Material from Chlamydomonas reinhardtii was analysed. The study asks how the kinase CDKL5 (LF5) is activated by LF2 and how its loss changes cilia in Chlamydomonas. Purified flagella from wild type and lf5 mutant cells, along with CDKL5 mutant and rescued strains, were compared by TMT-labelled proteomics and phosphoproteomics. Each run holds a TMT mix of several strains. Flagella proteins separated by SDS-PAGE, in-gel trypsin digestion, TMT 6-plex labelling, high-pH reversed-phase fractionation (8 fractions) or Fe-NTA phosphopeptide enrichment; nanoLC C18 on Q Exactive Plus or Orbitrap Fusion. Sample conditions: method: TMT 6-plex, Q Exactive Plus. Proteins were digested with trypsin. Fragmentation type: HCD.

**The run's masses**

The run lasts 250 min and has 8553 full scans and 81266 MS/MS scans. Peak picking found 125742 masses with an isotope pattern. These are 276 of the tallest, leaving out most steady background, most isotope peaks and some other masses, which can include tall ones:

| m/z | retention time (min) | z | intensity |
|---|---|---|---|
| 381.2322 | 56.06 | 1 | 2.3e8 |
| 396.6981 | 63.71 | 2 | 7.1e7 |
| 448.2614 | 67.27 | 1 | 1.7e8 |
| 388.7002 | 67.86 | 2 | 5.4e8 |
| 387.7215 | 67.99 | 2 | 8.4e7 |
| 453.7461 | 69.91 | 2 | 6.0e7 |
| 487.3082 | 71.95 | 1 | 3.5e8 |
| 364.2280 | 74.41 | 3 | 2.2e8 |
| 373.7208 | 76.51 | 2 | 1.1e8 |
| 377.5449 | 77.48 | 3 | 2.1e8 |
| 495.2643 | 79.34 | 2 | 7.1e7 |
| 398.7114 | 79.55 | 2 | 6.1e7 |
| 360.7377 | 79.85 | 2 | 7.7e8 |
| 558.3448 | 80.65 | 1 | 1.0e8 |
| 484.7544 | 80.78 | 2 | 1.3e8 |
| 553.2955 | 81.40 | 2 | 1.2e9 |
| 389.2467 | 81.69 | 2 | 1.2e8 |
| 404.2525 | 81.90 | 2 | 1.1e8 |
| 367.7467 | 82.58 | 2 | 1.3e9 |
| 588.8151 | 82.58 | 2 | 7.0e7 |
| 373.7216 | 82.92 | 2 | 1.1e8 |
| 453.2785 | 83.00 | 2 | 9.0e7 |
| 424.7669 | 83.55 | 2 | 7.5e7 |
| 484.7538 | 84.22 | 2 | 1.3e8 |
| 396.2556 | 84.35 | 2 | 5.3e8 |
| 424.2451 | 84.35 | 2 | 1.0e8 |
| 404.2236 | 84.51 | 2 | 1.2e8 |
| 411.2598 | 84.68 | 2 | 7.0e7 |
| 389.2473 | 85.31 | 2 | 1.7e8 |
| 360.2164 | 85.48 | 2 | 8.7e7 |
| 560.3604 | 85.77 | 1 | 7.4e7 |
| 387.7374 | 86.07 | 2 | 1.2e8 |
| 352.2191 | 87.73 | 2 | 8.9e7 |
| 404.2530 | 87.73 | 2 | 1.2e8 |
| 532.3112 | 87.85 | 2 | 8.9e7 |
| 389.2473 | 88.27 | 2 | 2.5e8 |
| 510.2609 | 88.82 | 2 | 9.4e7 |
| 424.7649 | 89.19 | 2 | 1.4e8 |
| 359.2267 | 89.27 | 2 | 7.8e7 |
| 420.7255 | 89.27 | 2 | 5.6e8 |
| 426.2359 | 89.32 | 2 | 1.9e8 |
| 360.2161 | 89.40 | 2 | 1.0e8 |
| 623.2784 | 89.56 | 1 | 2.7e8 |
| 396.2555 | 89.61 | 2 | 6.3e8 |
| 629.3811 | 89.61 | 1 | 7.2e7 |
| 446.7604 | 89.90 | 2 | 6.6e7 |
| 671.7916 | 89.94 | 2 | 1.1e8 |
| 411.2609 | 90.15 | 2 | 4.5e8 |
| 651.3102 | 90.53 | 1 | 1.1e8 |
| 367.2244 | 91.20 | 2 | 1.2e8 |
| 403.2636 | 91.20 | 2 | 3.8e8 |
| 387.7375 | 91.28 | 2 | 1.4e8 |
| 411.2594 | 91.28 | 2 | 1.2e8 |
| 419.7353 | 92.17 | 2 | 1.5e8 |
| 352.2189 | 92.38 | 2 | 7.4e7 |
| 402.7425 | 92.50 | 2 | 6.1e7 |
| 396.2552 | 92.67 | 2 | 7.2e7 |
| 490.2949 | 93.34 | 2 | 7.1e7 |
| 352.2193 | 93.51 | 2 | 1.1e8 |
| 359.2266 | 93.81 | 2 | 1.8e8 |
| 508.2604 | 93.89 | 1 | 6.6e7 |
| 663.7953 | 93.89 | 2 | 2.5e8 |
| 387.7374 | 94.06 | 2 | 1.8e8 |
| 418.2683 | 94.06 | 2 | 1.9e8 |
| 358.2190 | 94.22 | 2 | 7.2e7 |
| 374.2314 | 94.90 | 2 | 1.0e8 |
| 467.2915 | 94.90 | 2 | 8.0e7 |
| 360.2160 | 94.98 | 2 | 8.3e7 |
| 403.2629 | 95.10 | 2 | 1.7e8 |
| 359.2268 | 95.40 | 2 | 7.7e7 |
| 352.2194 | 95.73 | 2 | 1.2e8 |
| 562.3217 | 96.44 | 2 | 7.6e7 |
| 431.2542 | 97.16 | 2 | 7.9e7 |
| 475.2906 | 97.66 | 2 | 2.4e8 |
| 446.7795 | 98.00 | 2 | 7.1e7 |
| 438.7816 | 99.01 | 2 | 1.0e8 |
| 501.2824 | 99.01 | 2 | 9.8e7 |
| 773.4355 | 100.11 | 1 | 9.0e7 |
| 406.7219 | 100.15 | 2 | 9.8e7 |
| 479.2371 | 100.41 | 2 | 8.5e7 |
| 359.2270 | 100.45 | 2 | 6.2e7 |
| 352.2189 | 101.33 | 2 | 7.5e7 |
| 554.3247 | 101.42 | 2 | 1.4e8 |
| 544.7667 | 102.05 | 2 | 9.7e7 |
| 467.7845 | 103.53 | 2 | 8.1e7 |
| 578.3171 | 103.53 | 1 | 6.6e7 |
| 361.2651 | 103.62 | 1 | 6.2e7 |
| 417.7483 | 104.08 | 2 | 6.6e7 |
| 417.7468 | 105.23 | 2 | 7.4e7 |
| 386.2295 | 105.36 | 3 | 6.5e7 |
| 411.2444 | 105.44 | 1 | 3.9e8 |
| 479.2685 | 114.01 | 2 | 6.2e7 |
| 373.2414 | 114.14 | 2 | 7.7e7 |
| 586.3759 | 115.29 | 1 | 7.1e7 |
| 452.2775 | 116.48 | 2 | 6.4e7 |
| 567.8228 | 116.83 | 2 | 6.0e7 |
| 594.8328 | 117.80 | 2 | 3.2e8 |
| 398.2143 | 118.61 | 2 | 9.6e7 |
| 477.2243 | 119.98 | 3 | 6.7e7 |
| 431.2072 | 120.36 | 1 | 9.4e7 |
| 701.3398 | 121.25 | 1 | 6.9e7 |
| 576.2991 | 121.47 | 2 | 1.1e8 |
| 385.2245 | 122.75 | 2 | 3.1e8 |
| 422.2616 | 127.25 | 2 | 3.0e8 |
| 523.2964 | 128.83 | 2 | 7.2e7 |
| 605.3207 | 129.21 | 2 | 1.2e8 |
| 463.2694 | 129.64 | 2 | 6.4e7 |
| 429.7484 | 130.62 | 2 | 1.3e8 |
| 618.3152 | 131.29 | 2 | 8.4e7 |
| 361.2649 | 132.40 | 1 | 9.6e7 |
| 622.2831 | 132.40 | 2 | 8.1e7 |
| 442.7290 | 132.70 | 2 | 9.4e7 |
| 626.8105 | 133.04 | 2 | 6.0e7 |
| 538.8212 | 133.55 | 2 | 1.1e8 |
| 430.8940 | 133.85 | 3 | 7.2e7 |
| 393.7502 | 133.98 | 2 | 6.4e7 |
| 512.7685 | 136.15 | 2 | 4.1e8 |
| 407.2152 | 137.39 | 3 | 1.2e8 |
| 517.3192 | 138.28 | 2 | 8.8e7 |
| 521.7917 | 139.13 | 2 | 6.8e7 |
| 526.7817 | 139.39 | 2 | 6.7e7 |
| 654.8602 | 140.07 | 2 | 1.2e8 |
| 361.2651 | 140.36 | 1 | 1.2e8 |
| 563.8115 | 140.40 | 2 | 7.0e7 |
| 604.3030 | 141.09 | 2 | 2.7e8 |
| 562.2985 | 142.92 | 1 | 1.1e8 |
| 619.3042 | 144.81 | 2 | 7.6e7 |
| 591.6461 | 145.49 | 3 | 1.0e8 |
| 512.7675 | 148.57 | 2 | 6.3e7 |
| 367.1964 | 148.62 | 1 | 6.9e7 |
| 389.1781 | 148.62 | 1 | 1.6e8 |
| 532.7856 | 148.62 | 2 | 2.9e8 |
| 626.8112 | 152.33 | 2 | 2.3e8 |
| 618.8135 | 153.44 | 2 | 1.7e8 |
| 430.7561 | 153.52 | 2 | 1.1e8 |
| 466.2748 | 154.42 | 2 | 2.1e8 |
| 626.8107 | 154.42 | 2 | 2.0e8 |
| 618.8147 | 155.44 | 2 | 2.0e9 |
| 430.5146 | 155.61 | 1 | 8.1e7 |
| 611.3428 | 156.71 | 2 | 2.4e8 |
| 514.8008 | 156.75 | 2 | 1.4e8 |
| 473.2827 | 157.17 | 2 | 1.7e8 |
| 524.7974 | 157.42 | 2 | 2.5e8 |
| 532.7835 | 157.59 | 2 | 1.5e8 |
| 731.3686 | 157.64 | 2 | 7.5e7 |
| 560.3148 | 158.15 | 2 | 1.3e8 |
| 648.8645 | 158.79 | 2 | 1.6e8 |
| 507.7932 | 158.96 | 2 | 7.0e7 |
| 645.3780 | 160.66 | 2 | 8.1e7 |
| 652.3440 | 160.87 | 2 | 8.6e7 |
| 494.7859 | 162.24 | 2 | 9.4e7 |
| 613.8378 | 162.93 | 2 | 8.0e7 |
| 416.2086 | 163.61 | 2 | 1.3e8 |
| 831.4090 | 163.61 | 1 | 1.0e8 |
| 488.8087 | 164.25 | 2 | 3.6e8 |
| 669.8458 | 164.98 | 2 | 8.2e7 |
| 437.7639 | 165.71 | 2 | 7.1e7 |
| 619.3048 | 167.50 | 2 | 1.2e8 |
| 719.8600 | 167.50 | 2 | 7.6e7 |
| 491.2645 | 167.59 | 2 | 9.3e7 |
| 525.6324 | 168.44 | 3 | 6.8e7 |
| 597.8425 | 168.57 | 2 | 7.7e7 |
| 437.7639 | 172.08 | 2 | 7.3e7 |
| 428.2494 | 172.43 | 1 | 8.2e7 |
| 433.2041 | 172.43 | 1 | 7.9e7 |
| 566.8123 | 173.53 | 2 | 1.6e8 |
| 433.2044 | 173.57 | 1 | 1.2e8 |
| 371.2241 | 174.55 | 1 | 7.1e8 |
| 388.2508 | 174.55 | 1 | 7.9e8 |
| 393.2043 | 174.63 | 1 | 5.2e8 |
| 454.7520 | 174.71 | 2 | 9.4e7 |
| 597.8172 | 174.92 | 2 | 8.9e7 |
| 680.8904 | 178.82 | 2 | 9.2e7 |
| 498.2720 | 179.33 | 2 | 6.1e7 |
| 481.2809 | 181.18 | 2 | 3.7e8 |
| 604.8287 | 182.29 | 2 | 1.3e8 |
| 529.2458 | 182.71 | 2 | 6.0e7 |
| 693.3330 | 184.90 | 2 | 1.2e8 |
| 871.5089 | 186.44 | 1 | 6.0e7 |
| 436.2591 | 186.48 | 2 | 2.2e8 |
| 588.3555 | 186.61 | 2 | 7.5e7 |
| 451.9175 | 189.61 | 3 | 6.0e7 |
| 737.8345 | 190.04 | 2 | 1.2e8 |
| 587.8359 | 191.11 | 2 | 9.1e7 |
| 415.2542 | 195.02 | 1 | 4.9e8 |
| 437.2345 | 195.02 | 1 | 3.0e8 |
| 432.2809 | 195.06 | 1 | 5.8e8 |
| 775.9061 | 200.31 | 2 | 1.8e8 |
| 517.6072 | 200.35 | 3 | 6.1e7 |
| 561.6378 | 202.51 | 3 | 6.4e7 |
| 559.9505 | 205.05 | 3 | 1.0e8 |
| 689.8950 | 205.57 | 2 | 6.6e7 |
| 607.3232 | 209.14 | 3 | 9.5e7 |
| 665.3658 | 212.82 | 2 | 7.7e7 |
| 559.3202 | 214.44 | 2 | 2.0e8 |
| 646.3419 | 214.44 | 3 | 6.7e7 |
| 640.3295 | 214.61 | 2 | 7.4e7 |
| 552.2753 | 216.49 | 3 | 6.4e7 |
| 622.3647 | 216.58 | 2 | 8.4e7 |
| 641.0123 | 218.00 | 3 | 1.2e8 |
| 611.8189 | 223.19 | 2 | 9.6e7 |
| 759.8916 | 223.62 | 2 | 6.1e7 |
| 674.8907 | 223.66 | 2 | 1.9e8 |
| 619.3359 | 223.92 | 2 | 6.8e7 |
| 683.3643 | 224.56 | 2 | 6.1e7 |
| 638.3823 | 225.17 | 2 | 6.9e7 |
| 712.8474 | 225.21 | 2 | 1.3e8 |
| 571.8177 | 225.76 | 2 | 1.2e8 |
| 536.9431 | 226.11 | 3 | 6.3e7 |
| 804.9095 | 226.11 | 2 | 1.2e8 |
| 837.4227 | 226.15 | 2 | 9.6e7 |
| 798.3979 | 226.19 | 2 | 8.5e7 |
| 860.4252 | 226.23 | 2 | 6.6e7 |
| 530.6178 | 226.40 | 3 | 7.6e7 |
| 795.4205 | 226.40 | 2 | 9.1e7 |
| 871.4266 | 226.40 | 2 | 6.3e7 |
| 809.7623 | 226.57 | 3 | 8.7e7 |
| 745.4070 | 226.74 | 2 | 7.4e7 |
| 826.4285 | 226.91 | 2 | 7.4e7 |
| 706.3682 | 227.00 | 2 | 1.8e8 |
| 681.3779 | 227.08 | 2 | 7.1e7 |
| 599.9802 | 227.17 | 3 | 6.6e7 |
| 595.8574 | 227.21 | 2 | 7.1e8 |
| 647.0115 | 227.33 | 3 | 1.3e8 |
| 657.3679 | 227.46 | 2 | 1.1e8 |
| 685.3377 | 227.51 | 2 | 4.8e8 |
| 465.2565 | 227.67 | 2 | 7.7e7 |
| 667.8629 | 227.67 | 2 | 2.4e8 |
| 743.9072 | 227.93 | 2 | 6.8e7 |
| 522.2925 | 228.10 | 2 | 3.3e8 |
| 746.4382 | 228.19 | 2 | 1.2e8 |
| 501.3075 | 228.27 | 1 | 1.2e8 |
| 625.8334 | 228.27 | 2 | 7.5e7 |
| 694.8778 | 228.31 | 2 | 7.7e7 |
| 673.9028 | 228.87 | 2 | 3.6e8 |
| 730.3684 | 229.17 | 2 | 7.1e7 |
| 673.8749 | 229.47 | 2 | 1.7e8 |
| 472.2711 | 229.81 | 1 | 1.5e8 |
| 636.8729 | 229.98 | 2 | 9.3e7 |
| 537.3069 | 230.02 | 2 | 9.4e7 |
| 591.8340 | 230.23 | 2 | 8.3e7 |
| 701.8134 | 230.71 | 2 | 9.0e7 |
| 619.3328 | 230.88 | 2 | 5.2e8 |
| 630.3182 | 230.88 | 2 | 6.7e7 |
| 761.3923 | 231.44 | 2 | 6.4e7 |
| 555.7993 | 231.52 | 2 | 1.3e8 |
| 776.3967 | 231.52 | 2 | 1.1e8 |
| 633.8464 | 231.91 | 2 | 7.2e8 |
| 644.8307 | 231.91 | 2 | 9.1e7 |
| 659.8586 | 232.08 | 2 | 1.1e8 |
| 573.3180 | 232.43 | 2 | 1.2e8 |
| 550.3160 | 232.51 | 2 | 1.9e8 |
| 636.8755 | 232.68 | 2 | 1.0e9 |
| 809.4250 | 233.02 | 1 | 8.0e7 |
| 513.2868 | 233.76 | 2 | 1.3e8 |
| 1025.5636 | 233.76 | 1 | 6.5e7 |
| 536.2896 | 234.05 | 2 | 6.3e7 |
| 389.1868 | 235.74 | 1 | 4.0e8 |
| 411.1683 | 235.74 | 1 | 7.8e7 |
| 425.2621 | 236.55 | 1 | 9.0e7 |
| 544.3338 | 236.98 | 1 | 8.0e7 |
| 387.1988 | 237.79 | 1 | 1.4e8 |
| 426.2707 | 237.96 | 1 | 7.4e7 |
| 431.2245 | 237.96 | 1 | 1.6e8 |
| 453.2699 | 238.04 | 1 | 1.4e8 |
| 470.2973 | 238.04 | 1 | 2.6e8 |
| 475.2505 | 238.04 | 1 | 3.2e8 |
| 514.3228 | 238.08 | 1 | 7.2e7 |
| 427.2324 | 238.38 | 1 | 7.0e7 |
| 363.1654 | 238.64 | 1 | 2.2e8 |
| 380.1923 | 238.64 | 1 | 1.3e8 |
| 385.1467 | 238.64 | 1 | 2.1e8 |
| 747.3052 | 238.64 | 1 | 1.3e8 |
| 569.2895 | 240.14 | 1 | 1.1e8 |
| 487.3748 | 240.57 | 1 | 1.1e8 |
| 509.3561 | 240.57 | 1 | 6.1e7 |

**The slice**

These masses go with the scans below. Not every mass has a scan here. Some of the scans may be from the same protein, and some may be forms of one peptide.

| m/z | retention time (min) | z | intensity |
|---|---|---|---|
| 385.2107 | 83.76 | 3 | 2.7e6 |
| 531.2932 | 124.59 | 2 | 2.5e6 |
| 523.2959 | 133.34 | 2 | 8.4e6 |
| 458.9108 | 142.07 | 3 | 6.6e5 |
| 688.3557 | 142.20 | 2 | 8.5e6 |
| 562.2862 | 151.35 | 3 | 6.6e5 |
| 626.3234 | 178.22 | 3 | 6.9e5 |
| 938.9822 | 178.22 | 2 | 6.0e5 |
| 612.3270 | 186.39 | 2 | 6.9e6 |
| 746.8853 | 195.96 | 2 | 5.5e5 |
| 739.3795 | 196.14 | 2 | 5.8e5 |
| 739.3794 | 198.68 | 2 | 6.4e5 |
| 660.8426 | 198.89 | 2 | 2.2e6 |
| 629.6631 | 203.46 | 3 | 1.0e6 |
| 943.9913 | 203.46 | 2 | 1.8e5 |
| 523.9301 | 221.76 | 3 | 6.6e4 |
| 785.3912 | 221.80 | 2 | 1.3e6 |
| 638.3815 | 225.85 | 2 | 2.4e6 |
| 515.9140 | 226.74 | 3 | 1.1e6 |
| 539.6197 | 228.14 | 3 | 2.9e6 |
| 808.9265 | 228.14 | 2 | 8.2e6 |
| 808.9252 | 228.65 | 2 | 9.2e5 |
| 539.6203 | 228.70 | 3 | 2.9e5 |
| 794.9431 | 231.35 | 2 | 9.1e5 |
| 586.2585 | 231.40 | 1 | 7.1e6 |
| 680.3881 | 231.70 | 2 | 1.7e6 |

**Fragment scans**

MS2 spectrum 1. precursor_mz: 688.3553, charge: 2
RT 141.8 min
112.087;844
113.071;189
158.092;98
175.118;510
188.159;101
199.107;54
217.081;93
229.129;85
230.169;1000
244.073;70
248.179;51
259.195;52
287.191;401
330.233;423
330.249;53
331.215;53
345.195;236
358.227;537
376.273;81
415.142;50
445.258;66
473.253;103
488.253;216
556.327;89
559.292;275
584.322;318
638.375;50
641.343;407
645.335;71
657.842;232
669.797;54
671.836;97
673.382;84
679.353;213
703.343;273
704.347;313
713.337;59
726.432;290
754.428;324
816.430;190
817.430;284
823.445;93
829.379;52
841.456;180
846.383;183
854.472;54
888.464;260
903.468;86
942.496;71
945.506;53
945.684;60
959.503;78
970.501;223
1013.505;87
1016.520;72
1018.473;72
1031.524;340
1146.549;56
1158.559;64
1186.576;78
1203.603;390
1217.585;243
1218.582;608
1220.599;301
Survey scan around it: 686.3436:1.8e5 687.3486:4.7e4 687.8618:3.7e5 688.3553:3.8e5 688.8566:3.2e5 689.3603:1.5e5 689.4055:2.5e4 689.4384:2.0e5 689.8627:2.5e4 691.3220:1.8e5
Putative IDs: no reliable match

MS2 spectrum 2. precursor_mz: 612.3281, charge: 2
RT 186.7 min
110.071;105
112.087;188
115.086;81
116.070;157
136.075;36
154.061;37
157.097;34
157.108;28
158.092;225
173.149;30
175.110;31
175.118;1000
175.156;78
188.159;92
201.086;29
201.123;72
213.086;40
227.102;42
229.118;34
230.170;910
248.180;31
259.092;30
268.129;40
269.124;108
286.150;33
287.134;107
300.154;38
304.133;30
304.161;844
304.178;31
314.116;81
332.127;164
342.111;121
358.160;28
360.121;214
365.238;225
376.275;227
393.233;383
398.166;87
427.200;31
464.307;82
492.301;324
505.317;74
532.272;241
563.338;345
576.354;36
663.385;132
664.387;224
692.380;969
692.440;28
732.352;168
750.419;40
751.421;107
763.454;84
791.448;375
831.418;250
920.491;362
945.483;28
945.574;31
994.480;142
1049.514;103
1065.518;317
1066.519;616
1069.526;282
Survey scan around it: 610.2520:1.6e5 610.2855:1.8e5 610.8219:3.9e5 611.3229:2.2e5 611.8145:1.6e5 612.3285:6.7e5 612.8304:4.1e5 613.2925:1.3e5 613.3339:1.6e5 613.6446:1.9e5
Putative IDs:
1) [+229.1629]-YVAEVEER, probability 0.99
Ions assigned: 112.087: imm. R-17 | 136.075: imm. Y | 157.108: y1-18 | 158.092: y1-17 | 175.118: y1 | 201.086: AE internal | 201.123: EV-28 internal | 229.118: EV internal | 230.170: tag ion | 259.092: EE internal | 286.150: y2-18 | 287.134: y2-17 | 300.154: VAE internal | 304.161: y2 | 358.160: EVE internal | 365.238: a1 | 393.233: b1 | 464.307: a2 | 492.301: b2 | 532.272: y4 | 563.338: b3 | 664.387: a4 | 692.380: b4 | 732.352: y6 | 763.454: a5 | 791.448: b5 | 831.418: y7 | 920.491: b6

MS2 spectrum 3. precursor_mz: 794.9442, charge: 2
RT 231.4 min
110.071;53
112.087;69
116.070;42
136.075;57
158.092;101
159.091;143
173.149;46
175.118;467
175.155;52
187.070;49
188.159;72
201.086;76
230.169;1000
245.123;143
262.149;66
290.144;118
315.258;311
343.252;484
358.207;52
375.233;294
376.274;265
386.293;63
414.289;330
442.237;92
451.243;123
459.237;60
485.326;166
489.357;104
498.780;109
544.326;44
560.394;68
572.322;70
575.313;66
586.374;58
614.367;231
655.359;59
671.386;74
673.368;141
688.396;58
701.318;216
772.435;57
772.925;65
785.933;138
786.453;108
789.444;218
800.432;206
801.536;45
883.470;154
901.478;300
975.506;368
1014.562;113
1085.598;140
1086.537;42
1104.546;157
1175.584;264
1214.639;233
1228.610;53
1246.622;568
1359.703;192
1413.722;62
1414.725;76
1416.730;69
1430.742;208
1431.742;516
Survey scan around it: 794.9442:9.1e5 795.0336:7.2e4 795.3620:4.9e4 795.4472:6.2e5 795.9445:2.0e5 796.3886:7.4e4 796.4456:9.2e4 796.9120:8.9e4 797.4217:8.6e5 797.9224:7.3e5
Putative IDs:
1) [+229.1629]-LAAEGETLAEISR, probability 0.99
Ions assigned: 112.087: imm. R-17 | 158.092: y1-17 | 175.118: y1 | 187.070: EG internal | 201.086: AE internal | 230.169: tag ion | 245.123: y2-17 | 262.149: y2 | 315.258: a1 | 343.252: b1 | 358.207: y3-17 | 375.233: y3 | 386.293: a2 | 414.289: b2 | 485.326: b3 | 575.313: y5 | 586.374: a4 | 614.367: b4 | 671.386: b5 | 688.396: y6 | 772.435: a6 | 785.933: p-18^2+ | 789.444: y7 | 800.432: b6 | 883.470: b7-18 | 901.478: b7 | 975.506: y9 | 1014.562: b8 | 1085.598: b9 | 1086.537: y10-18 | 1104.546: y10 | 1175.584: y11 | 1214.639: b10 | 1228.610: y12-18 | 1246.622: y12

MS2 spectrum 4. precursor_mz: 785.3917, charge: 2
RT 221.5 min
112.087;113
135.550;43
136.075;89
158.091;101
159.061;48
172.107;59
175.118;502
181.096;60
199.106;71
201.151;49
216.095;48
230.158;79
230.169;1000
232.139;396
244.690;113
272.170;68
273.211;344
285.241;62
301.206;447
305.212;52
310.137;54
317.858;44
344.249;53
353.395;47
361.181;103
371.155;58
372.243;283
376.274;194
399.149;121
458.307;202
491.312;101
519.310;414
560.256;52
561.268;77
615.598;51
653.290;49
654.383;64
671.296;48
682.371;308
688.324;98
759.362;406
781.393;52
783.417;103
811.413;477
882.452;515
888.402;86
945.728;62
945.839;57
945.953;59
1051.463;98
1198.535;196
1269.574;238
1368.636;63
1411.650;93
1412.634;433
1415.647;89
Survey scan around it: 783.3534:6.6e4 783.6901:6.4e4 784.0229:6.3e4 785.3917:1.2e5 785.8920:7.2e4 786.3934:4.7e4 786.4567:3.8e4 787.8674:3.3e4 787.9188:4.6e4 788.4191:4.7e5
Putative IDs:
1) [+229.1629]-AAFYEAPTEEGR, probability 0.99
Ions assigned: 112.087: imm. R-17 | 136.075: imm. Y | 158.091: y1-17 | 175.118: y1 | 181.096: PT-18 internal | 199.106: PT internal | 230.169: tag ion | 232.139: y2 | 273.211: a1 | 301.206: b1 | 344.249: a2 | 361.181: y3 | 372.243: b2 | 491.312: a3 | 519.310: b3 | 654.383: a4 | 671.296: y6-17 | 682.371: b4 | 688.324: y6 | 759.362: y7 | 783.417: a5 | 811.413: b5 | 882.452: b6 | 888.402: y8 | 1051.463: y9 | 1198.535: y10 | 1269.574: y11

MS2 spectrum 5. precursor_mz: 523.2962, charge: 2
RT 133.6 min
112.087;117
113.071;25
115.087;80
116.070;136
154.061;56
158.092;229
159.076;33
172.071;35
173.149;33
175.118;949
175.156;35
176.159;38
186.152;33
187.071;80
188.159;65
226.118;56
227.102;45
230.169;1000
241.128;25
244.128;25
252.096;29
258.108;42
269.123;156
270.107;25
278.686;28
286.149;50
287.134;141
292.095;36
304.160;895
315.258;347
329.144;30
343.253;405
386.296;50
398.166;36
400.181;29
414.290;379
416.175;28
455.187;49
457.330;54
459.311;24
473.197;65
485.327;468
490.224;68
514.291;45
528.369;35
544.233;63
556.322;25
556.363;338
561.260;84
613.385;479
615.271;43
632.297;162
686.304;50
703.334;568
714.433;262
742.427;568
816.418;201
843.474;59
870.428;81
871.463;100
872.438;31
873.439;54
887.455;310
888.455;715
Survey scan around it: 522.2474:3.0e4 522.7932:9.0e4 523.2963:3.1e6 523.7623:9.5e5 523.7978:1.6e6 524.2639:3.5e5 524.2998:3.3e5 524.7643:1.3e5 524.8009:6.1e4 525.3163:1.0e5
Putative IDs:
1) [+229.1629]-IAAAGEER, probability 0.99
Ions assigned: 112.087: imm. R-17 | 158.092: y1-17 | 159.076: GE-28 internal | 175.118: y1 | 187.071: GE internal | 230.169: tag ion | 258.108: AGE internal | 286.149: y2-18 | 287.134: y2-17 | 304.160: y2 | 315.258: a1 | 329.144: AAGE internal | 343.253: b1 | 386.296: a2 | 414.290: b2 | 416.175: y3-17 | 457.330: a3 | 473.197: y4-17 | 485.327: b3 | 490.224: y4 | 514.291: p-18^2+ | 528.369: a4 | 544.233: y5-17 | 556.363: b4 | 561.260: y5 | 613.385: b5 | 615.271: y6-17 | 632.297: y6 | 686.304: y7-17 | 703.334: y7 | 714.433: a6 | 742.427: b6 | 843.474: a7 | 871.463: b7

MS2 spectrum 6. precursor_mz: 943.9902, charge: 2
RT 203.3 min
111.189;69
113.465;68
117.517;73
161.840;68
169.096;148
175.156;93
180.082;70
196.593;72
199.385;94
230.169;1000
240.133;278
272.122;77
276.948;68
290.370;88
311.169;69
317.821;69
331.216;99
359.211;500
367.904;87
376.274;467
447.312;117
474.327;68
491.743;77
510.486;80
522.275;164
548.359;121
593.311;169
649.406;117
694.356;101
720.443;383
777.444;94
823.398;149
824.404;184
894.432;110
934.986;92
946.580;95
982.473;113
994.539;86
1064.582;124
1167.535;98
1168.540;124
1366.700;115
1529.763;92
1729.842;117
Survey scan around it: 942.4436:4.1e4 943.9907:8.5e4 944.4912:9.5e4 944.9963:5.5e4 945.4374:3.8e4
Putative IDs:
1) [+229.1629]-EYATEASADATTAK[+229.1629], probability 0.99
Ions assigned: 230.169: tag ion | 331.216: a1 | 359.211: b1 | 376.274: y1 | 447.312: y2 | 522.275: b2 | 548.359: y3 | 593.311: b3 | 649.406: y4 | 694.356: b4 | 720.443: y5 | 823.398: b5 | 894.432: b6 | 934.986: p-18^2+ | 1064.582: y9 | 1167.535: b9 | 1168.540: b9 M+1

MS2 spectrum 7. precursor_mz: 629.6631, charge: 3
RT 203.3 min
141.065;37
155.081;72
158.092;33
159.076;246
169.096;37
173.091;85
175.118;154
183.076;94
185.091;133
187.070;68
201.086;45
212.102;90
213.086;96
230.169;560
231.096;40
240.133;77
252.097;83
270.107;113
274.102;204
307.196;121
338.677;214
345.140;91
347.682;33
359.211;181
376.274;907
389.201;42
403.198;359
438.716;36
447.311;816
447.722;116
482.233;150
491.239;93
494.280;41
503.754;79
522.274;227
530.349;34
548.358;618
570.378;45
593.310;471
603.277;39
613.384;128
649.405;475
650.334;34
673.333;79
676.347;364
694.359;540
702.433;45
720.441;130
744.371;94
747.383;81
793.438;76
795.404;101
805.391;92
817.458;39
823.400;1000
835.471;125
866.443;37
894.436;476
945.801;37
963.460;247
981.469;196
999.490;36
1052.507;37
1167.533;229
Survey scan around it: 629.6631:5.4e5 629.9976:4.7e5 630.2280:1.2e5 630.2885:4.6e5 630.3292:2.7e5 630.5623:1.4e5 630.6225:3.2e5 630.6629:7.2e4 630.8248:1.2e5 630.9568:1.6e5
The same neutral mass as scan 6, at another charge and at about the same time. Recurring here: that scan's b5, b6, b9, y1, y2, y3, y4 and y5.
Putative IDs:
1) [+229.1629]-EYATEASADATTAK[+229.1629], probability 0.99
Ions assigned: 141.065: AS-18 internal | 155.081: AT-18 internal | 159.076: AS internal | 173.091: AT internal | 183.076: EA-18 internal | 187.070: AD internal | 201.086: EA internal | 213.086: TE-18 internal | 230.169: tag ion | 231.096: TE internal | 274.102: SAD internal | 345.140: ASAD internal | 359.211: b1 | 376.274: y1 | 447.311: y2 | 494.280: a2 | 522.274: b2 | 530.349: y3-18 | 548.358: y3 | 593.310: b3 | 649.405: y4 | 676.347: b4-18 | 694.359: b4 | 702.433: y5-18 | 720.441: y5 | 795.404: a5 | 805.391: b5-18 | 817.458: y6-18 | 823.400: b5 | 835.471: y6 | 866.443: a6 | 894.436: b6 | 963.460: b7-18 | 981.469: b7 | 1052.507: b8 | 1167.533: b9

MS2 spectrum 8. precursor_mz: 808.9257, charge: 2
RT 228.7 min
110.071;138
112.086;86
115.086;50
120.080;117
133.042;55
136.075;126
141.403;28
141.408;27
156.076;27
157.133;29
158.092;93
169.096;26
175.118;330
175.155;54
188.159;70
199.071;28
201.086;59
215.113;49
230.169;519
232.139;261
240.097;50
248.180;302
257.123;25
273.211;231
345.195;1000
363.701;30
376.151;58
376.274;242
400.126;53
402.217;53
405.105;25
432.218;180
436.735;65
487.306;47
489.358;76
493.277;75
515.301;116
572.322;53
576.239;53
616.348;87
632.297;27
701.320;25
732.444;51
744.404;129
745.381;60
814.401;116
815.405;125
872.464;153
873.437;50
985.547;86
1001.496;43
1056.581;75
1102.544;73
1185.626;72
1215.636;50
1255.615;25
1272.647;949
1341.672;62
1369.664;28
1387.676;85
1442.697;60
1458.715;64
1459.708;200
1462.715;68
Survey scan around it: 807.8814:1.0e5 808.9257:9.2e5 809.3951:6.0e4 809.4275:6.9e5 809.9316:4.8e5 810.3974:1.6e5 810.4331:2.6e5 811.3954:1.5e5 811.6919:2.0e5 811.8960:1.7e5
Putative IDs:
1) [+229.1629]-DGLTQQLAEAEGR, probability 0.99
Ions assigned: 112.086: imm. R-17 | 158.092: y1-17 | 175.118: y1 | 201.086: AE internal | 215.113: y2-17 | 230.169: tag ion | 232.139: y2 | 257.123: QQ internal | 345.195: b1 | 402.217: b2 | 432.218: y4 | 487.306: a3 | 515.301: b3 | 616.348: b4 | 632.297: y6 | 744.404: b5 | 745.381: y7 | 872.464: b6 | 873.437: y8 | 985.547: b7 | 1001.496: y9 | 1056.581: b8 | 1102.544: y10 | 1185.626: b9 | 1215.636: y11 | 1255.615: y12-17 | 1272.647: y12

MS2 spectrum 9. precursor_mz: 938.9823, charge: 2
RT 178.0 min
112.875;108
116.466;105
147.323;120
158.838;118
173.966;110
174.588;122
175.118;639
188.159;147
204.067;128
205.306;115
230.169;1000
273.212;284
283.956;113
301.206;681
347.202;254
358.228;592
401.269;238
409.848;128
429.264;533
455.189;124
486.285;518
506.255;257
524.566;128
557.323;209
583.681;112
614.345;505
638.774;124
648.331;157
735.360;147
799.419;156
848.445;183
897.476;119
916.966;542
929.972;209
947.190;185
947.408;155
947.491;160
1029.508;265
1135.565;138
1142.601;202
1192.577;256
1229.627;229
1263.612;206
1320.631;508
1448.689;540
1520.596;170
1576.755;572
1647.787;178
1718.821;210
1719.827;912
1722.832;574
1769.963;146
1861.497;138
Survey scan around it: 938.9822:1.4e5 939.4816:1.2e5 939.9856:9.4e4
Putative IDs:
1) [+229.1629]-AGAGAGAGGTELSATETAR, probability 0.99
Ions assigned: 175.118: y1 | 230.169: tag ion | 273.212: a1 | 301.206: b1 | 347.202: y3 | 358.228: b2 | 401.269: a3 | 429.264: b3 | 486.285: b4 | 557.323: b5 | 614.345: b6 | 648.331: y6 | 735.360: y7 | 799.419: b9 | 848.445: y8 | 929.972: p-18^2+ | 1029.508: b11 | 1135.565: y11 | 1142.601: b12 | 1192.577: y12 | 1229.627: b13 | 1263.612: y13 | 1320.631: y14 | 1448.689: y16 | 1576.755: y18

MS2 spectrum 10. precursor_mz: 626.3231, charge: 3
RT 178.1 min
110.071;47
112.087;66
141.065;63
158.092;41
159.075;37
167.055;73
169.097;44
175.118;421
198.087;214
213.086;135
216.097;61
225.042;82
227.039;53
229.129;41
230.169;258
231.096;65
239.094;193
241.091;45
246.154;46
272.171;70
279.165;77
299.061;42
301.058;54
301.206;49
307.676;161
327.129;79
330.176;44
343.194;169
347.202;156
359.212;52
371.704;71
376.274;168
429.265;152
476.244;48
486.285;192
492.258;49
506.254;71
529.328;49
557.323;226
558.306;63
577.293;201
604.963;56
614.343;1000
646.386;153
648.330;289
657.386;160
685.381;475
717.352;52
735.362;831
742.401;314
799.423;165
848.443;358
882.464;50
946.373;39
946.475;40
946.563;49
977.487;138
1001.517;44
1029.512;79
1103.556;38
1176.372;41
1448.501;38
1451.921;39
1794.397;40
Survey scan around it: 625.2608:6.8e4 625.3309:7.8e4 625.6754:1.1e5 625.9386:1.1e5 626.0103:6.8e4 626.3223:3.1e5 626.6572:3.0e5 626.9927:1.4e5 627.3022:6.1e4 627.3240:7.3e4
The same neutral mass as scan 9, in a different charge state and at about the same time. Recurring here: that scan's b6, b9, b11, y1, y3, y6, y7 and y8.
Putative IDs:
1) [+229.1629]-AGAGAGAGGTELSATETAR, probability 0.99
Ions assigned: 112.087: imm. R-17 | 141.065: GT-18 internal | 158.092: y1-17 | 159.075: GT internal | 175.118: y1 | 198.087: GGT-18 internal | 213.086: TE-18 internal | 216.097: GGT internal | 229.129: y2-17 | 230.169: tag ion | 231.096: TE internal | 246.154: y2 | 301.206: b1 | 330.176: y3-17 | 347.202: y3 | 429.265: b3 | 476.244: y4 | 486.285: b4 | 529.328: a5 | 557.323: b5 | 577.293: y5 | 614.343: b6 | 648.330: y6 | 657.386: a7 | 685.381: b7 | 717.352: y7-18 | 735.362: y7 | 742.401: b8 | 799.423: b9 | 848.443: y8 | 882.464: b10-18 | 977.487: y9 | 1001.517: a11 | 1029.512: b11

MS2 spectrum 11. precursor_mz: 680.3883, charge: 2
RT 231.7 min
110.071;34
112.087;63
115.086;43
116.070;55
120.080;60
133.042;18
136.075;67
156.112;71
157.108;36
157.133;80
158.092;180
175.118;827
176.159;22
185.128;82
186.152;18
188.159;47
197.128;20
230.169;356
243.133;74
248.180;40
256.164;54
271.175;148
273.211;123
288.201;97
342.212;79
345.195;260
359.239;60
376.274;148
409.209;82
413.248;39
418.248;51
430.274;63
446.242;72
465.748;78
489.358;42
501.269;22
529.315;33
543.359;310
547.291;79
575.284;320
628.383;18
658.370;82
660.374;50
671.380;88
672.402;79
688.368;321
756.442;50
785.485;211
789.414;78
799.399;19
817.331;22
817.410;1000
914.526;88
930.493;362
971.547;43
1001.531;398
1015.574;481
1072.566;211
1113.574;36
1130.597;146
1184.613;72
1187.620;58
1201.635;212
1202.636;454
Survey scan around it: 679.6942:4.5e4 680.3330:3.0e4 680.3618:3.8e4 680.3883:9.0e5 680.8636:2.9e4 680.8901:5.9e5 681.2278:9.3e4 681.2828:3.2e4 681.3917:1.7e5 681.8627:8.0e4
Putative IDs:
1) [+229.1629]-DTELELAALR, probability 0.99
Ions assigned: 112.087: imm. R-17 | 157.108: y1-18 | 157.133: LA-28 internal | 158.092: y1-17 | 175.118: y1 | 185.128: LA internal | 230.169: tag ion | 243.133: EL internal | 256.164: LAA internal | 271.175: y2-17 | 288.201: y2 | 342.212: y3-17 | 345.195: b1 | 359.239: y3 | 413.248: y4-17 | 418.248: a2 | 430.274: y4 | 446.242: b2 | 543.359: y5 | 547.291: a3 | 575.284: b3 | 660.374: a4 | 671.380: p-18^2+ | 672.402: y6 | 688.368: b4 | 785.485: y7 | 789.414: a5 | 799.399: b5-18 | 817.410: b5 | 914.526: y8 | 930.493: b6 | 1001.531: b7 | 1015.574: y9 | 1072.566: b8

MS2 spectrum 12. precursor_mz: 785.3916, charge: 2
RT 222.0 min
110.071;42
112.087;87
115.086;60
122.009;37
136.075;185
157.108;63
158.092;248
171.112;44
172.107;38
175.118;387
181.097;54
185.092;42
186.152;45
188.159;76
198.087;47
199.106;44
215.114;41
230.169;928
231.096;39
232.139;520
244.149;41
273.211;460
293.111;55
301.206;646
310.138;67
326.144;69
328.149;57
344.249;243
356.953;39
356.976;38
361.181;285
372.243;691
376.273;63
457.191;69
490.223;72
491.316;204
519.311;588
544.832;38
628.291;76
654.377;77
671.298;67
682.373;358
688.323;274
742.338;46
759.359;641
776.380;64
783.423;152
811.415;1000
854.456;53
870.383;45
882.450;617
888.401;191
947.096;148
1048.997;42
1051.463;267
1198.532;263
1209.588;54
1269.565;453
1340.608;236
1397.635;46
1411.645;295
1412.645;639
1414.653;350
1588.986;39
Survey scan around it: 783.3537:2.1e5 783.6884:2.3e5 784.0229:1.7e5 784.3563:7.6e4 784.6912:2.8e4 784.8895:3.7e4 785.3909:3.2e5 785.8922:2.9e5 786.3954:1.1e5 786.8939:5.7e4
Same precursor as scan 4. The peaks in common include scan 4's y2, y3, y6, y7, y8, y9, y10 and y11.
Putative IDs:
1) [+229.1629]-AAFYEAPTEEGR, probability 0.99
Ions assigned: 112.087: imm. R-17 | 136.075: imm. Y | 157.108: y1-18 | 158.092: y1-17 | 171.112: PT-28 internal | 175.118: y1 | 181.097: PT-18 internal | 199.106: PT internal | 215.114: y2-17 | 230.169: tag ion | 231.096: TE internal | 232.139: y2 | 273.211: a1 | 293.111: YE internal | 301.206: b1 | 310.138: PTE-18 internal | 328.149: PTE internal | 344.249: a2 | 361.181: y3 | 372.243: b2 | 457.191: PTEE internal | 490.223: y4 | 491.316: a3 | 519.311: b3 | 654.377: a4 | 671.298: y6-17 | 682.373: b4 | 688.323: y6 | 742.338: y7-17 | 759.359: y7 | 776.380: p-18^2+ | 783.423: a5 | 811.415: b5 | 854.456: a6 | 870.383: y8-18 | 882.450: b6 | 888.401: y8 | 1051.463: y9 | 1198.532: y10 | 1209.588: b9 | 1269.565: y11

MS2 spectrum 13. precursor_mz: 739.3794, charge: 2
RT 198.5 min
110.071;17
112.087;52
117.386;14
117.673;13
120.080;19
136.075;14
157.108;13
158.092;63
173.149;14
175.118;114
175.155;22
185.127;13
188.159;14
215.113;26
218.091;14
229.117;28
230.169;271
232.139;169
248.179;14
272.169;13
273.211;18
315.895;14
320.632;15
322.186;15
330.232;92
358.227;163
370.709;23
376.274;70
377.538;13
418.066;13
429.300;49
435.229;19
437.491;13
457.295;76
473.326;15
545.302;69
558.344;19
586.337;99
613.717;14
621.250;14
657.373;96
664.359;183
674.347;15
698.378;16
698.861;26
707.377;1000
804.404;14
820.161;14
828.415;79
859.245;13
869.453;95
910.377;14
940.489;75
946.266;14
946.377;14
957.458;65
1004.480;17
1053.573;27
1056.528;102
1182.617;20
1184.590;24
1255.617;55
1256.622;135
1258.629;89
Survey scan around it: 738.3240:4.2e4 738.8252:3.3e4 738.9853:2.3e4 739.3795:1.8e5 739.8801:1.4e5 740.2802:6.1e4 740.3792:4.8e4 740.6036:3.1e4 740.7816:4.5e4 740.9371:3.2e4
Putative IDs:
1) [+229.1629]-QVEAM[+15.9949]EALEGR, probability 0.99
Ions assigned: 112.087: imm. R-17 | 157.108: y1-18 | 158.092: y1-17 | 175.118: y1 | 215.113: y2-17 | 230.169: tag ion | 232.139: y2 | 330.232: a1 | 358.227: b1 | 429.300: a2 | 457.295: b2 | 545.302: y5 | 558.344: a3 | 586.337: b3 | 657.373: b4 | 674.347: y6 | 707.377: p-64^2+ | 804.404: b5 | 828.415: y8-64 | 869.453: b6-64 | 940.489: b7-64 | 957.458: y9-64 | 1004.480: b7 | 1053.573: b8-64 | 1056.528: y10-64 | 1182.617: b9-64

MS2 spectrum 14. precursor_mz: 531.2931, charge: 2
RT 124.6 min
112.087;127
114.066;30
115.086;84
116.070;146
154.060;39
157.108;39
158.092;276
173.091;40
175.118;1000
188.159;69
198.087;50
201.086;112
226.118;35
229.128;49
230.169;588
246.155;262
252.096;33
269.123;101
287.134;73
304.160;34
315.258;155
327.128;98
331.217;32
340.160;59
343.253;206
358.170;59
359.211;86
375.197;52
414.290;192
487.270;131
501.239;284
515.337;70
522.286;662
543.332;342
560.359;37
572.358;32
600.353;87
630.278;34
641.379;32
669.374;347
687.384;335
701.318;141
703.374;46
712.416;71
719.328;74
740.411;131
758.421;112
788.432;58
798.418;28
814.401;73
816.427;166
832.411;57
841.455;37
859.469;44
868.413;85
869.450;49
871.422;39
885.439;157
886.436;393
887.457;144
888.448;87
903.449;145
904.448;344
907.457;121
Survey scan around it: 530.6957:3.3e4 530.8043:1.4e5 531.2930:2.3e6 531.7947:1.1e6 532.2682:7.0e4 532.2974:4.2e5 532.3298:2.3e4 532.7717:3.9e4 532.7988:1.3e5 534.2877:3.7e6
Putative IDs:
1) [+229.1629]-EQLSEAR, probability 0.85
Ions assigned: 112.087: imm. R-17 | 157.108: y1-18 | 158.092: y1-17 | 173.091: EA-28 internal | 175.118: y1 | 201.086: EA internal | 229.128: y2-17 | 230.169: tag ion | 246.155: y2 | 331.217: a1 | 358.170: y3-17 | 359.211: b1 | 375.197: y3 | 487.270: b2 | 522.286: p-18^2+ | 572.358: a3 | 600.353: b3 | 669.374: b4-18 | 687.384: b4 | 703.374: y6 | 788.432: a5 | 798.418: b5-18 | 816.427: b5 | 859.469: a6 | 869.450: b6-18 | 887.457: b6

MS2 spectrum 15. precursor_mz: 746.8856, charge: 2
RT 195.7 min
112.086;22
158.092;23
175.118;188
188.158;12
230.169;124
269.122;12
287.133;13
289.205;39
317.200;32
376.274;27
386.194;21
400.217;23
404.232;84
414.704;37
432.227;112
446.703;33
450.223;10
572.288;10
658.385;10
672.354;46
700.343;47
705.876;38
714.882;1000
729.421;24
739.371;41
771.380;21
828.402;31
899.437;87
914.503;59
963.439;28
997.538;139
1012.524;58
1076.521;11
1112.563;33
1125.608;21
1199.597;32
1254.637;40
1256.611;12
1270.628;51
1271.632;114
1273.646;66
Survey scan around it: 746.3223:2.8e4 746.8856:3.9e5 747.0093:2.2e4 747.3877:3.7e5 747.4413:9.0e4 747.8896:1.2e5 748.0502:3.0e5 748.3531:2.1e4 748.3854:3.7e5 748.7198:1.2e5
Putative IDs:
1) [+229.1629]-SDM[+15.9949]GQAGALLER, probability 0.99
Ions assigned: 112.086: imm. R-17 | 158.092: y1-17 | 175.118: y1 | 230.169: tag ion | 287.133: y2-17 | 289.205: a1 | 317.200: b1 | 400.217: y3-17 | 404.232: a2 | 432.227: b2 | 572.288: b4-64 | 658.385: y6 | 700.343: b5-64 | 714.882: p-64^2+ | 729.421: y7 | 771.380: b6-64 | 828.402: b7-64 | 899.437: b8-64 | 914.503: y9 | 963.439: b8 | 997.538: y10-64 | 1012.524: b9-64 | 1076.521: b9 | 1112.563: y11-64 | 1125.608: b10-64

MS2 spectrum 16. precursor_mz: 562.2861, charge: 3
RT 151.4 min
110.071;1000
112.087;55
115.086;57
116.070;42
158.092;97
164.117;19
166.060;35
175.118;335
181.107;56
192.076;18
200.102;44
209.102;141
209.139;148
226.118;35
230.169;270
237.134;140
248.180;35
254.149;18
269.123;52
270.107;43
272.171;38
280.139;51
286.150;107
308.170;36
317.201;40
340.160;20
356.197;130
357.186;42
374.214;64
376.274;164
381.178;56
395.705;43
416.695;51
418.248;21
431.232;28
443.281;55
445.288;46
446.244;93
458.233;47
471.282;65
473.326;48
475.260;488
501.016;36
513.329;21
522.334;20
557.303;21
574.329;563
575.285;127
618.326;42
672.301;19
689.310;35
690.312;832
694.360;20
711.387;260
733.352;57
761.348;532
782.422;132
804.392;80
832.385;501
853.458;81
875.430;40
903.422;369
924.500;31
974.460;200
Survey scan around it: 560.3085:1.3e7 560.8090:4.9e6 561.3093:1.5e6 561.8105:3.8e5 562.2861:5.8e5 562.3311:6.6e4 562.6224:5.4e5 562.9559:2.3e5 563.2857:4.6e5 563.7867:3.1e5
Putative IDs:
1) [+229.1629]-SEEDAAAAHVTAQR, probability 0.99
Ions assigned: 110.071: imm. H | 112.087: imm. R-17 | 158.092: y1-17 | 175.118: y1 | 181.107: AH-28 internal | 200.102: AQ internal | 209.102: AH internal | 209.139: HV-28 internal | 230.169: tag ion | 237.134: HV internal | 280.139: AAH internal | 286.150: y2-17 | 308.170: AHV internal | 317.201: b1 | 356.197: y6^2+ | 357.186: y3-17 | 374.214: y3 | 418.248: a2 | 446.244: b2 | 458.233: y4-17 | 475.260: y4 | 557.303: y5-17 | 574.329: y5 | 575.285: b3 | 672.301: b4-18 | 690.312: b4 | 694.360: y6-17 | 711.387: y6 | 733.352: a5 | 761.348: b5 | 782.422: y7 | 804.392: a6 | 832.385: b6 | 853.458: y8 | 875.430: a7 | 903.422: b7 | 924.500: y9 | 974.460: b8

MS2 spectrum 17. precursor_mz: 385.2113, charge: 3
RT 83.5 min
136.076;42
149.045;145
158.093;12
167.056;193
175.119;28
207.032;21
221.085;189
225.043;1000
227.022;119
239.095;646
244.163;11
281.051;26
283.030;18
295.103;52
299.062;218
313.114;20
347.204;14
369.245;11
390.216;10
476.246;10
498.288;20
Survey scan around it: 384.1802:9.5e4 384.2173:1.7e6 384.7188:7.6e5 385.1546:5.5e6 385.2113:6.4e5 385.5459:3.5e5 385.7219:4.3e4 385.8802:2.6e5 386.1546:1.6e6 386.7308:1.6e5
Putative IDs:
1) [+229.1629]-REYETAR, probability 0.80
Ions assigned: 136.076: imm. Y | 158.093: y1-17 | 175.119: y1 | 347.204: y3 | 476.246: y4 | 498.288: b2-17

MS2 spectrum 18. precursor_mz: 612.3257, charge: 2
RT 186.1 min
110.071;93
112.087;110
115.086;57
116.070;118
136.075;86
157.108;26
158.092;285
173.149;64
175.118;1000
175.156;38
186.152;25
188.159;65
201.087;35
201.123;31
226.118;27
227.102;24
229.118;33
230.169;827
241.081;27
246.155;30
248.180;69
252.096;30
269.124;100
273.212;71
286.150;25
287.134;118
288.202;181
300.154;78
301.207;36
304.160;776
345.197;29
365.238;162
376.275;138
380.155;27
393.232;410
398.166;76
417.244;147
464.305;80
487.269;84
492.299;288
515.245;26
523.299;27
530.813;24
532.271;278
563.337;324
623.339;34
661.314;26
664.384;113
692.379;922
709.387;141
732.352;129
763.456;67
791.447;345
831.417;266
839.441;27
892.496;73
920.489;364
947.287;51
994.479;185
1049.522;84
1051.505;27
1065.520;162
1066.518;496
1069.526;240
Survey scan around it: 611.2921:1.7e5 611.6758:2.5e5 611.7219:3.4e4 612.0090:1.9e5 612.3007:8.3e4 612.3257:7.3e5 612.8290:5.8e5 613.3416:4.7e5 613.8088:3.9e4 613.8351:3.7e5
The same precursor as scan 2. The peaks in common include scan 2's b4, b5, b6, y1, y2, y4, y6 and y7.
Putative IDs:
1) [+229.1629]-YVAEVEER, probability 0.99
Ions assigned: 112.087: imm. R-17 | 136.075: imm. Y | 157.108: y1-18 | 158.092: y1-17 | 175.118: y1 | 201.087: AE internal | 201.123: EV-28 internal | 229.118: EV internal | 230.169: tag ion | 286.150: y2-18 | 287.134: y2-17 | 300.154: VAE internal | 304.160: y2 | 365.238: a1 | 393.232: b1 | 464.305: a2 | 492.299: b2 | 515.245: y4-17 | 532.271: y4 | 563.337: b3 | 661.314: y5 | 664.384: a4 | 692.379: b4 | 732.352: y6 | 763.456: a5 | 791.447: b5 | 831.417: y7 | 892.496: a6 | 920.489: b6 | 1049.522: b7

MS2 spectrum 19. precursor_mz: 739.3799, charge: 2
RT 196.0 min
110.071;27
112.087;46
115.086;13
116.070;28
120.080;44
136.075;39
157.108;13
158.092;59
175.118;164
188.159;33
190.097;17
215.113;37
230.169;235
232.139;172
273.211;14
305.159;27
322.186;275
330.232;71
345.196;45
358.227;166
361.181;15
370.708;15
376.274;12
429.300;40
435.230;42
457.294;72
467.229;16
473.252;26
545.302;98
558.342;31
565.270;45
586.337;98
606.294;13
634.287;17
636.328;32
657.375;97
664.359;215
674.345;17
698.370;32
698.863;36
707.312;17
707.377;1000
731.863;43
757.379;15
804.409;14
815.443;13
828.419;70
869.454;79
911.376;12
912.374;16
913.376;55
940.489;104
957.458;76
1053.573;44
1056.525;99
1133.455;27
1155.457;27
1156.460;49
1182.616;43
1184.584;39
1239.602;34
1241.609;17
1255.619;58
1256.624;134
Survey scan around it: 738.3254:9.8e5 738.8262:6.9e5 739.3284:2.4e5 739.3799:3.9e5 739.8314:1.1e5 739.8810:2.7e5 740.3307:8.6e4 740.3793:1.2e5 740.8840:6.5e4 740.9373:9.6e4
The same precursor as scan 13, but 2 min earlier. Shared peaks include scan 13's b2, b3, b4, b5, y1, y2, y5 and y6.
Putative IDs:
1) [+229.1629]-QVEAM[+15.9949]EALEGR, probability 0.99
Ions assigned: 112.087: imm. R-17 | 157.108: y1-18 | 158.092: y1-17 | 175.118: y1 | 215.113: y2-17 | 230.169: tag ion | 232.139: y2 | 330.232: a1 | 358.227: b1 | 361.181: y3 | 429.300: a2 | 457.294: b2 | 545.302: y5 | 558.342: a3 | 586.337: b3 | 657.375: b4 | 674.345: y6 | 707.377: p-64^2+ | 757.379: y7-64 | 804.409: b5 | 828.419: y8-64 | 869.454: b6-64 | 940.489: b7-64 | 957.458: y9-64 | 1053.573: b8-64 | 1056.525: y10-64 | 1182.616: b9-64

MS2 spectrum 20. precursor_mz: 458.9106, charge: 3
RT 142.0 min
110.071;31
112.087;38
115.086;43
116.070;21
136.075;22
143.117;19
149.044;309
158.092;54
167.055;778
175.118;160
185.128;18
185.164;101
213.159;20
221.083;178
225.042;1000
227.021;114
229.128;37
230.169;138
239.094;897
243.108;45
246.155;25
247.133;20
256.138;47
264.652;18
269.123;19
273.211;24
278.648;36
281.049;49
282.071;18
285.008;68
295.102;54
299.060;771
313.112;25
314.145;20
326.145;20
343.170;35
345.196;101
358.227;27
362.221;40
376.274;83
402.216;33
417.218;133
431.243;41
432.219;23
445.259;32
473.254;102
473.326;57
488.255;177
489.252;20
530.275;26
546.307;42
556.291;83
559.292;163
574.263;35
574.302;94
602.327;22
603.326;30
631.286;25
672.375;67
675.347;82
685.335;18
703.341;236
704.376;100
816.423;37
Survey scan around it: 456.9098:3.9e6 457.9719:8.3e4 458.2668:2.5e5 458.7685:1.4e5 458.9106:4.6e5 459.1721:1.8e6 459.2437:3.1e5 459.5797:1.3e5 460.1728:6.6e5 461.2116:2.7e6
Putative IDs:
1) [+229.1629]-DQTELAAGNAR, probability 0.99
Ions assigned: 112.087: imm. R-17 | 158.092: y1-17 | 175.118: y1 | 229.128: y2-17 | 230.169: tag ion | 243.108: AGN internal | 246.155: y2 | 314.145: AAGN internal | 343.170: y3-17 | 345.196: b1 | 417.218: y4 | 445.259: a2 | 473.254: b2 | 488.255: y5 | 546.307: a3 | 556.291: b3-18 | 559.292: y6 | 574.302: b3 | 672.375: y7 | 675.347: a4 | 685.335: b4-18 | 703.341: b4 | 816.423: b5

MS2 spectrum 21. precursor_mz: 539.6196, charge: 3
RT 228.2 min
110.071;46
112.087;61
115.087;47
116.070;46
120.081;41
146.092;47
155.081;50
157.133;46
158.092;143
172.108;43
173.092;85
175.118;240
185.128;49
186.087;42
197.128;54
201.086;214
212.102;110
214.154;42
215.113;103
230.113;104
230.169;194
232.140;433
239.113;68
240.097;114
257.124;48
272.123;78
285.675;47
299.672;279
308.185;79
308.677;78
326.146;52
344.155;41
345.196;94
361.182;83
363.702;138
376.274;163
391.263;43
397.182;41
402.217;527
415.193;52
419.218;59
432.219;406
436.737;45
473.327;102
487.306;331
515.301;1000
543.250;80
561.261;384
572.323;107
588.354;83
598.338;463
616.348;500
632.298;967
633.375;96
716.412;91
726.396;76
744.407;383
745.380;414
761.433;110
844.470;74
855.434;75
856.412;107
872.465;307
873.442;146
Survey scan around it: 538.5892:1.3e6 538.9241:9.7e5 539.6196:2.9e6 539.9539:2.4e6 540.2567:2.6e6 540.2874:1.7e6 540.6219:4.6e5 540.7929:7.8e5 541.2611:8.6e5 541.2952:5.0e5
Same neutral mass as scan 8, at another charge. The peaks in common include scan 8's b5, b6, y1, y2, y4, y6, y7 and y8.
Putative IDs:
1) [+229.1629]-DGLTQQLAEAEGR, probability 0.99
Ions assigned: 112.087: imm. R-17 | 157.133: LA-28 internal | 158.092: y1-17 | 173.092: AE-28 internal | 175.118: y1 | 185.128: LA internal | 201.086: AE internal | 212.102: TQ-18 internal | 215.113: y2-17 | 230.113: TQ internal | 230.169: tag ion | 232.140: y2 | 257.124: QQ internal | 272.123: AEA internal | 344.155: y3-17 | 345.196: b1 | 361.182: y3 | 402.217: b2 | 415.193: y4-17 | 432.219: y4 | 487.306: a3 | 515.301: b3 | 543.250: y5-18 | 561.261: y5 | 588.354: a4 | 598.338: b4-18 | 616.348: b4 | 632.298: y6 | 716.412: a5 | 726.396: b5-18 | 744.407: b5 | 745.380: y7 | 844.470: a6 | 855.434: b6-17 | 856.412: y8-17 | 872.465: b6 | 873.442: y8

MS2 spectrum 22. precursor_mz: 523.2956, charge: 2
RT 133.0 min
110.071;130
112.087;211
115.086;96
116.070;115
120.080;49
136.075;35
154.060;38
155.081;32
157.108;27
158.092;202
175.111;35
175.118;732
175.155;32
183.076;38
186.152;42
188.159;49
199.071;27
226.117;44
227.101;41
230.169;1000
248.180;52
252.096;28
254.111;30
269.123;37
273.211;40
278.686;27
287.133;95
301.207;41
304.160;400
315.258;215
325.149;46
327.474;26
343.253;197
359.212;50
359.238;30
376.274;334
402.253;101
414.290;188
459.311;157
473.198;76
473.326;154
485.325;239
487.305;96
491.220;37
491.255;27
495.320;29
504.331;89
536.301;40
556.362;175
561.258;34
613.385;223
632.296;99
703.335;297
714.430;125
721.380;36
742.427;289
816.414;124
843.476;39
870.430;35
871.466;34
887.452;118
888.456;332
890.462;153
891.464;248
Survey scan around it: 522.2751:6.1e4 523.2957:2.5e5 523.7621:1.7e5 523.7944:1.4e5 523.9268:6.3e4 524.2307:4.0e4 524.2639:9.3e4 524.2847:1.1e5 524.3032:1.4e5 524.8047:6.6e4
The same precursor as scan 5. Shared peaks include scan 5's b5, b6, b7, y1, y2, y5, y6 and y7.
Putative IDs:
1) [+229.1629]-IAAAGEER, probability 0.98
Ions assigned: 112.087: imm. R-17 | 157.108: y1-18 | 158.092: y1-17 | 175.118: y1 | 230.169: tag ion | 287.133: y2-17 | 304.160: y2 | 315.258: a1 | 343.253: b1 | 414.290: b2 | 473.198: y4-17 | 485.325: b3 | 556.362: b4 | 561.258: y5 | 613.385: b5 | 632.296: y6 | 703.335: y7 | 714.430: a6 | 742.427: b6 | 843.476: a7 | 871.466: b7

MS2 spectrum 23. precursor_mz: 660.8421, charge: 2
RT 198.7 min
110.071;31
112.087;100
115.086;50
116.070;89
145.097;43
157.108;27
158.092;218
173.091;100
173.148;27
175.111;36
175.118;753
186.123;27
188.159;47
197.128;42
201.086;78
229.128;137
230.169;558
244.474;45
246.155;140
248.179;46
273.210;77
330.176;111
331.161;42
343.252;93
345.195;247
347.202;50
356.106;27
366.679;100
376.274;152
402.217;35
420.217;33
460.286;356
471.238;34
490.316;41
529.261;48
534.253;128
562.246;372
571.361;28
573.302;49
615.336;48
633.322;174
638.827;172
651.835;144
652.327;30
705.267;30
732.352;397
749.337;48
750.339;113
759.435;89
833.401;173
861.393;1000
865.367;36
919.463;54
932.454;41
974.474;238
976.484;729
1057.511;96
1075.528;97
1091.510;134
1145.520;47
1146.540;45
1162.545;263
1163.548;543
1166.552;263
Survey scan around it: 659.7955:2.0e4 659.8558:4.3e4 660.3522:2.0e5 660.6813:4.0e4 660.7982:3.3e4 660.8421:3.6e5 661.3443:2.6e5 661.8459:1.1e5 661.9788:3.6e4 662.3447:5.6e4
Putative IDs:
1) [+229.1629]-DGC[+57.0215]VAELTAR, probability 0.99
Ions assigned: 112.087: imm. R-17 | 145.097: TA-28 internal | 157.108: y1-18 | 158.092: y1-17 | 173.091: TA internal | 175.118: y1 | 201.086: AE internal | 229.128: y2-17 | 230.169: tag ion | 246.155: y2 | 330.176: y3-17 | 345.195: b1 | 347.202: y3 | 402.217: b2 | 460.286: y4 | 534.253: a3 | 562.246: b3 | 651.835: p-18^2+ | 652.327: p-17^2+ | 732.352: b5 | 759.435: y7 | 833.401: a6 | 861.393: b6 | 919.463: y8 | 974.474: b7 | 976.484: y9 | 1057.511: b8-18 | 1075.528: b8

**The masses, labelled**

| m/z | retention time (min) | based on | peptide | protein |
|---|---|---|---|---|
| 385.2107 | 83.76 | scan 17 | [+229.1629]-REYETAR (uncertain) | Flagellar associated protein (A0A2K3E0D7), if the peptide is right |
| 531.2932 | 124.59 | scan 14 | [+229.1629]-EQLSEAR | Flagellar associated protein (A0A2K3E0D7) |
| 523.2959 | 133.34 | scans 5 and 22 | [+229.1629]-IAAAGEER | Flagellar associated protein (A0A2K3E0D7) |
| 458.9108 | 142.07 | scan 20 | [+229.1629]-DQTELAAGNAR | Flagellar associated protein (A0A2K3E0D7) |
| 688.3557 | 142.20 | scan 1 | unassigned | - |
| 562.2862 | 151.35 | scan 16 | [+229.1629]-SEEDAAAAHVTAQR | Flagellar associated protein (A0A2K3E0D7) |
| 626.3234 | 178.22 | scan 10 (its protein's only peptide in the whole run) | [+229.1629]-AGAGAGAGGTELSATETAR | MYND-type domain-containing protein (A0A2K3DHZ9) (rests on one peptide) |
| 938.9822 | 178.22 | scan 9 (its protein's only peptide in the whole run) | [+229.1629]-AGAGAGAGGTELSATETAR | MYND-type domain-containing protein (A0A2K3DHZ9) (rests on one peptide) |
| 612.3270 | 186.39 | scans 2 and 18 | [+229.1629]-YVAEVEER | Flagellar associated protein (A0A2K3E0D7) |
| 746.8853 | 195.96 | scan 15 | [+229.1629]-SDM[+15.9949]GQAGALLER | Flagellar associated protein (A0A2K3E0D7) |
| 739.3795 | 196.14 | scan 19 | [+229.1629]-QVEAM[+15.9949]EALEGR | Flagellar associated protein (A0A2K3E0D7) |
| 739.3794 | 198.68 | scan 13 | [+229.1629]-QVEAM[+15.9949]EALEGR | Flagellar associated protein (A0A2K3E0D7) |
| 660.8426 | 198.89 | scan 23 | [+229.1629]-DGC[+57.0215]VAELTAR | Flagellar associated protein (A0A2K3E0D7) |
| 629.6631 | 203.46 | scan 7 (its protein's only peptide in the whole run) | [+229.1629]-EYATEASADATTAK[+229.1629] | IST1-like protein (A0A2K3DA55) (rests on one peptide) |
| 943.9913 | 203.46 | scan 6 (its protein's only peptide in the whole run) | [+229.1629]-EYATEASADATTAK[+229.1629] | IST1-like protein (A0A2K3DA55) (rests on one peptide) |
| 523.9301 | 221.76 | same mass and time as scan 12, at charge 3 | [+229.1629]-AAFYEAPTEEGR | Flagellar associated protein (A0A2K3E0D7) |
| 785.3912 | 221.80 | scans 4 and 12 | [+229.1629]-AAFYEAPTEEGR | Flagellar associated protein (A0A2K3E0D7) |
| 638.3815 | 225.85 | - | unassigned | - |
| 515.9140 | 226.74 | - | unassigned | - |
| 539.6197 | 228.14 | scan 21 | [+229.1629]-DGLTQQLAEAEGR | Flagellar associated protein (A0A2K3E0D7) |
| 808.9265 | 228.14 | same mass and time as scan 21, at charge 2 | [+229.1629]-DGLTQQLAEAEGR | Flagellar associated protein (A0A2K3E0D7) |
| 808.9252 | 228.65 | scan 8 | [+229.1629]-DGLTQQLAEAEGR | Flagellar associated protein (A0A2K3E0D7) |
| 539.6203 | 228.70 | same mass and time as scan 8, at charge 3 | [+229.1629]-DGLTQQLAEAEGR | Flagellar associated protein (A0A2K3E0D7) |
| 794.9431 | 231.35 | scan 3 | [+229.1629]-LAAEGETLAEISR | Flagellar associated protein (A0A2K3E0D7) |
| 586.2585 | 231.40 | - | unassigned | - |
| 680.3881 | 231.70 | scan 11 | [+229.1629]-DTELELAALR | Flagellar associated protein (A0A2K3E0D7) |

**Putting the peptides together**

- Scans 2, 3, 4, 5, 8, 11, 12, 13, 14, 15, 16, 18, 19, 20, 21, 22 and 23: 12 peptides of Flagellar associated protein (CHLRE_02g077600v5, A0A2K3E0D7). These scans cover residues 266-272, 324-331, 360-372, 539-549, 589-602, 670-682, 820-838, 896-907, 937-946, 1032-1043 and 1063-1072 of its 1939 residues. Scan 17 may belong here too.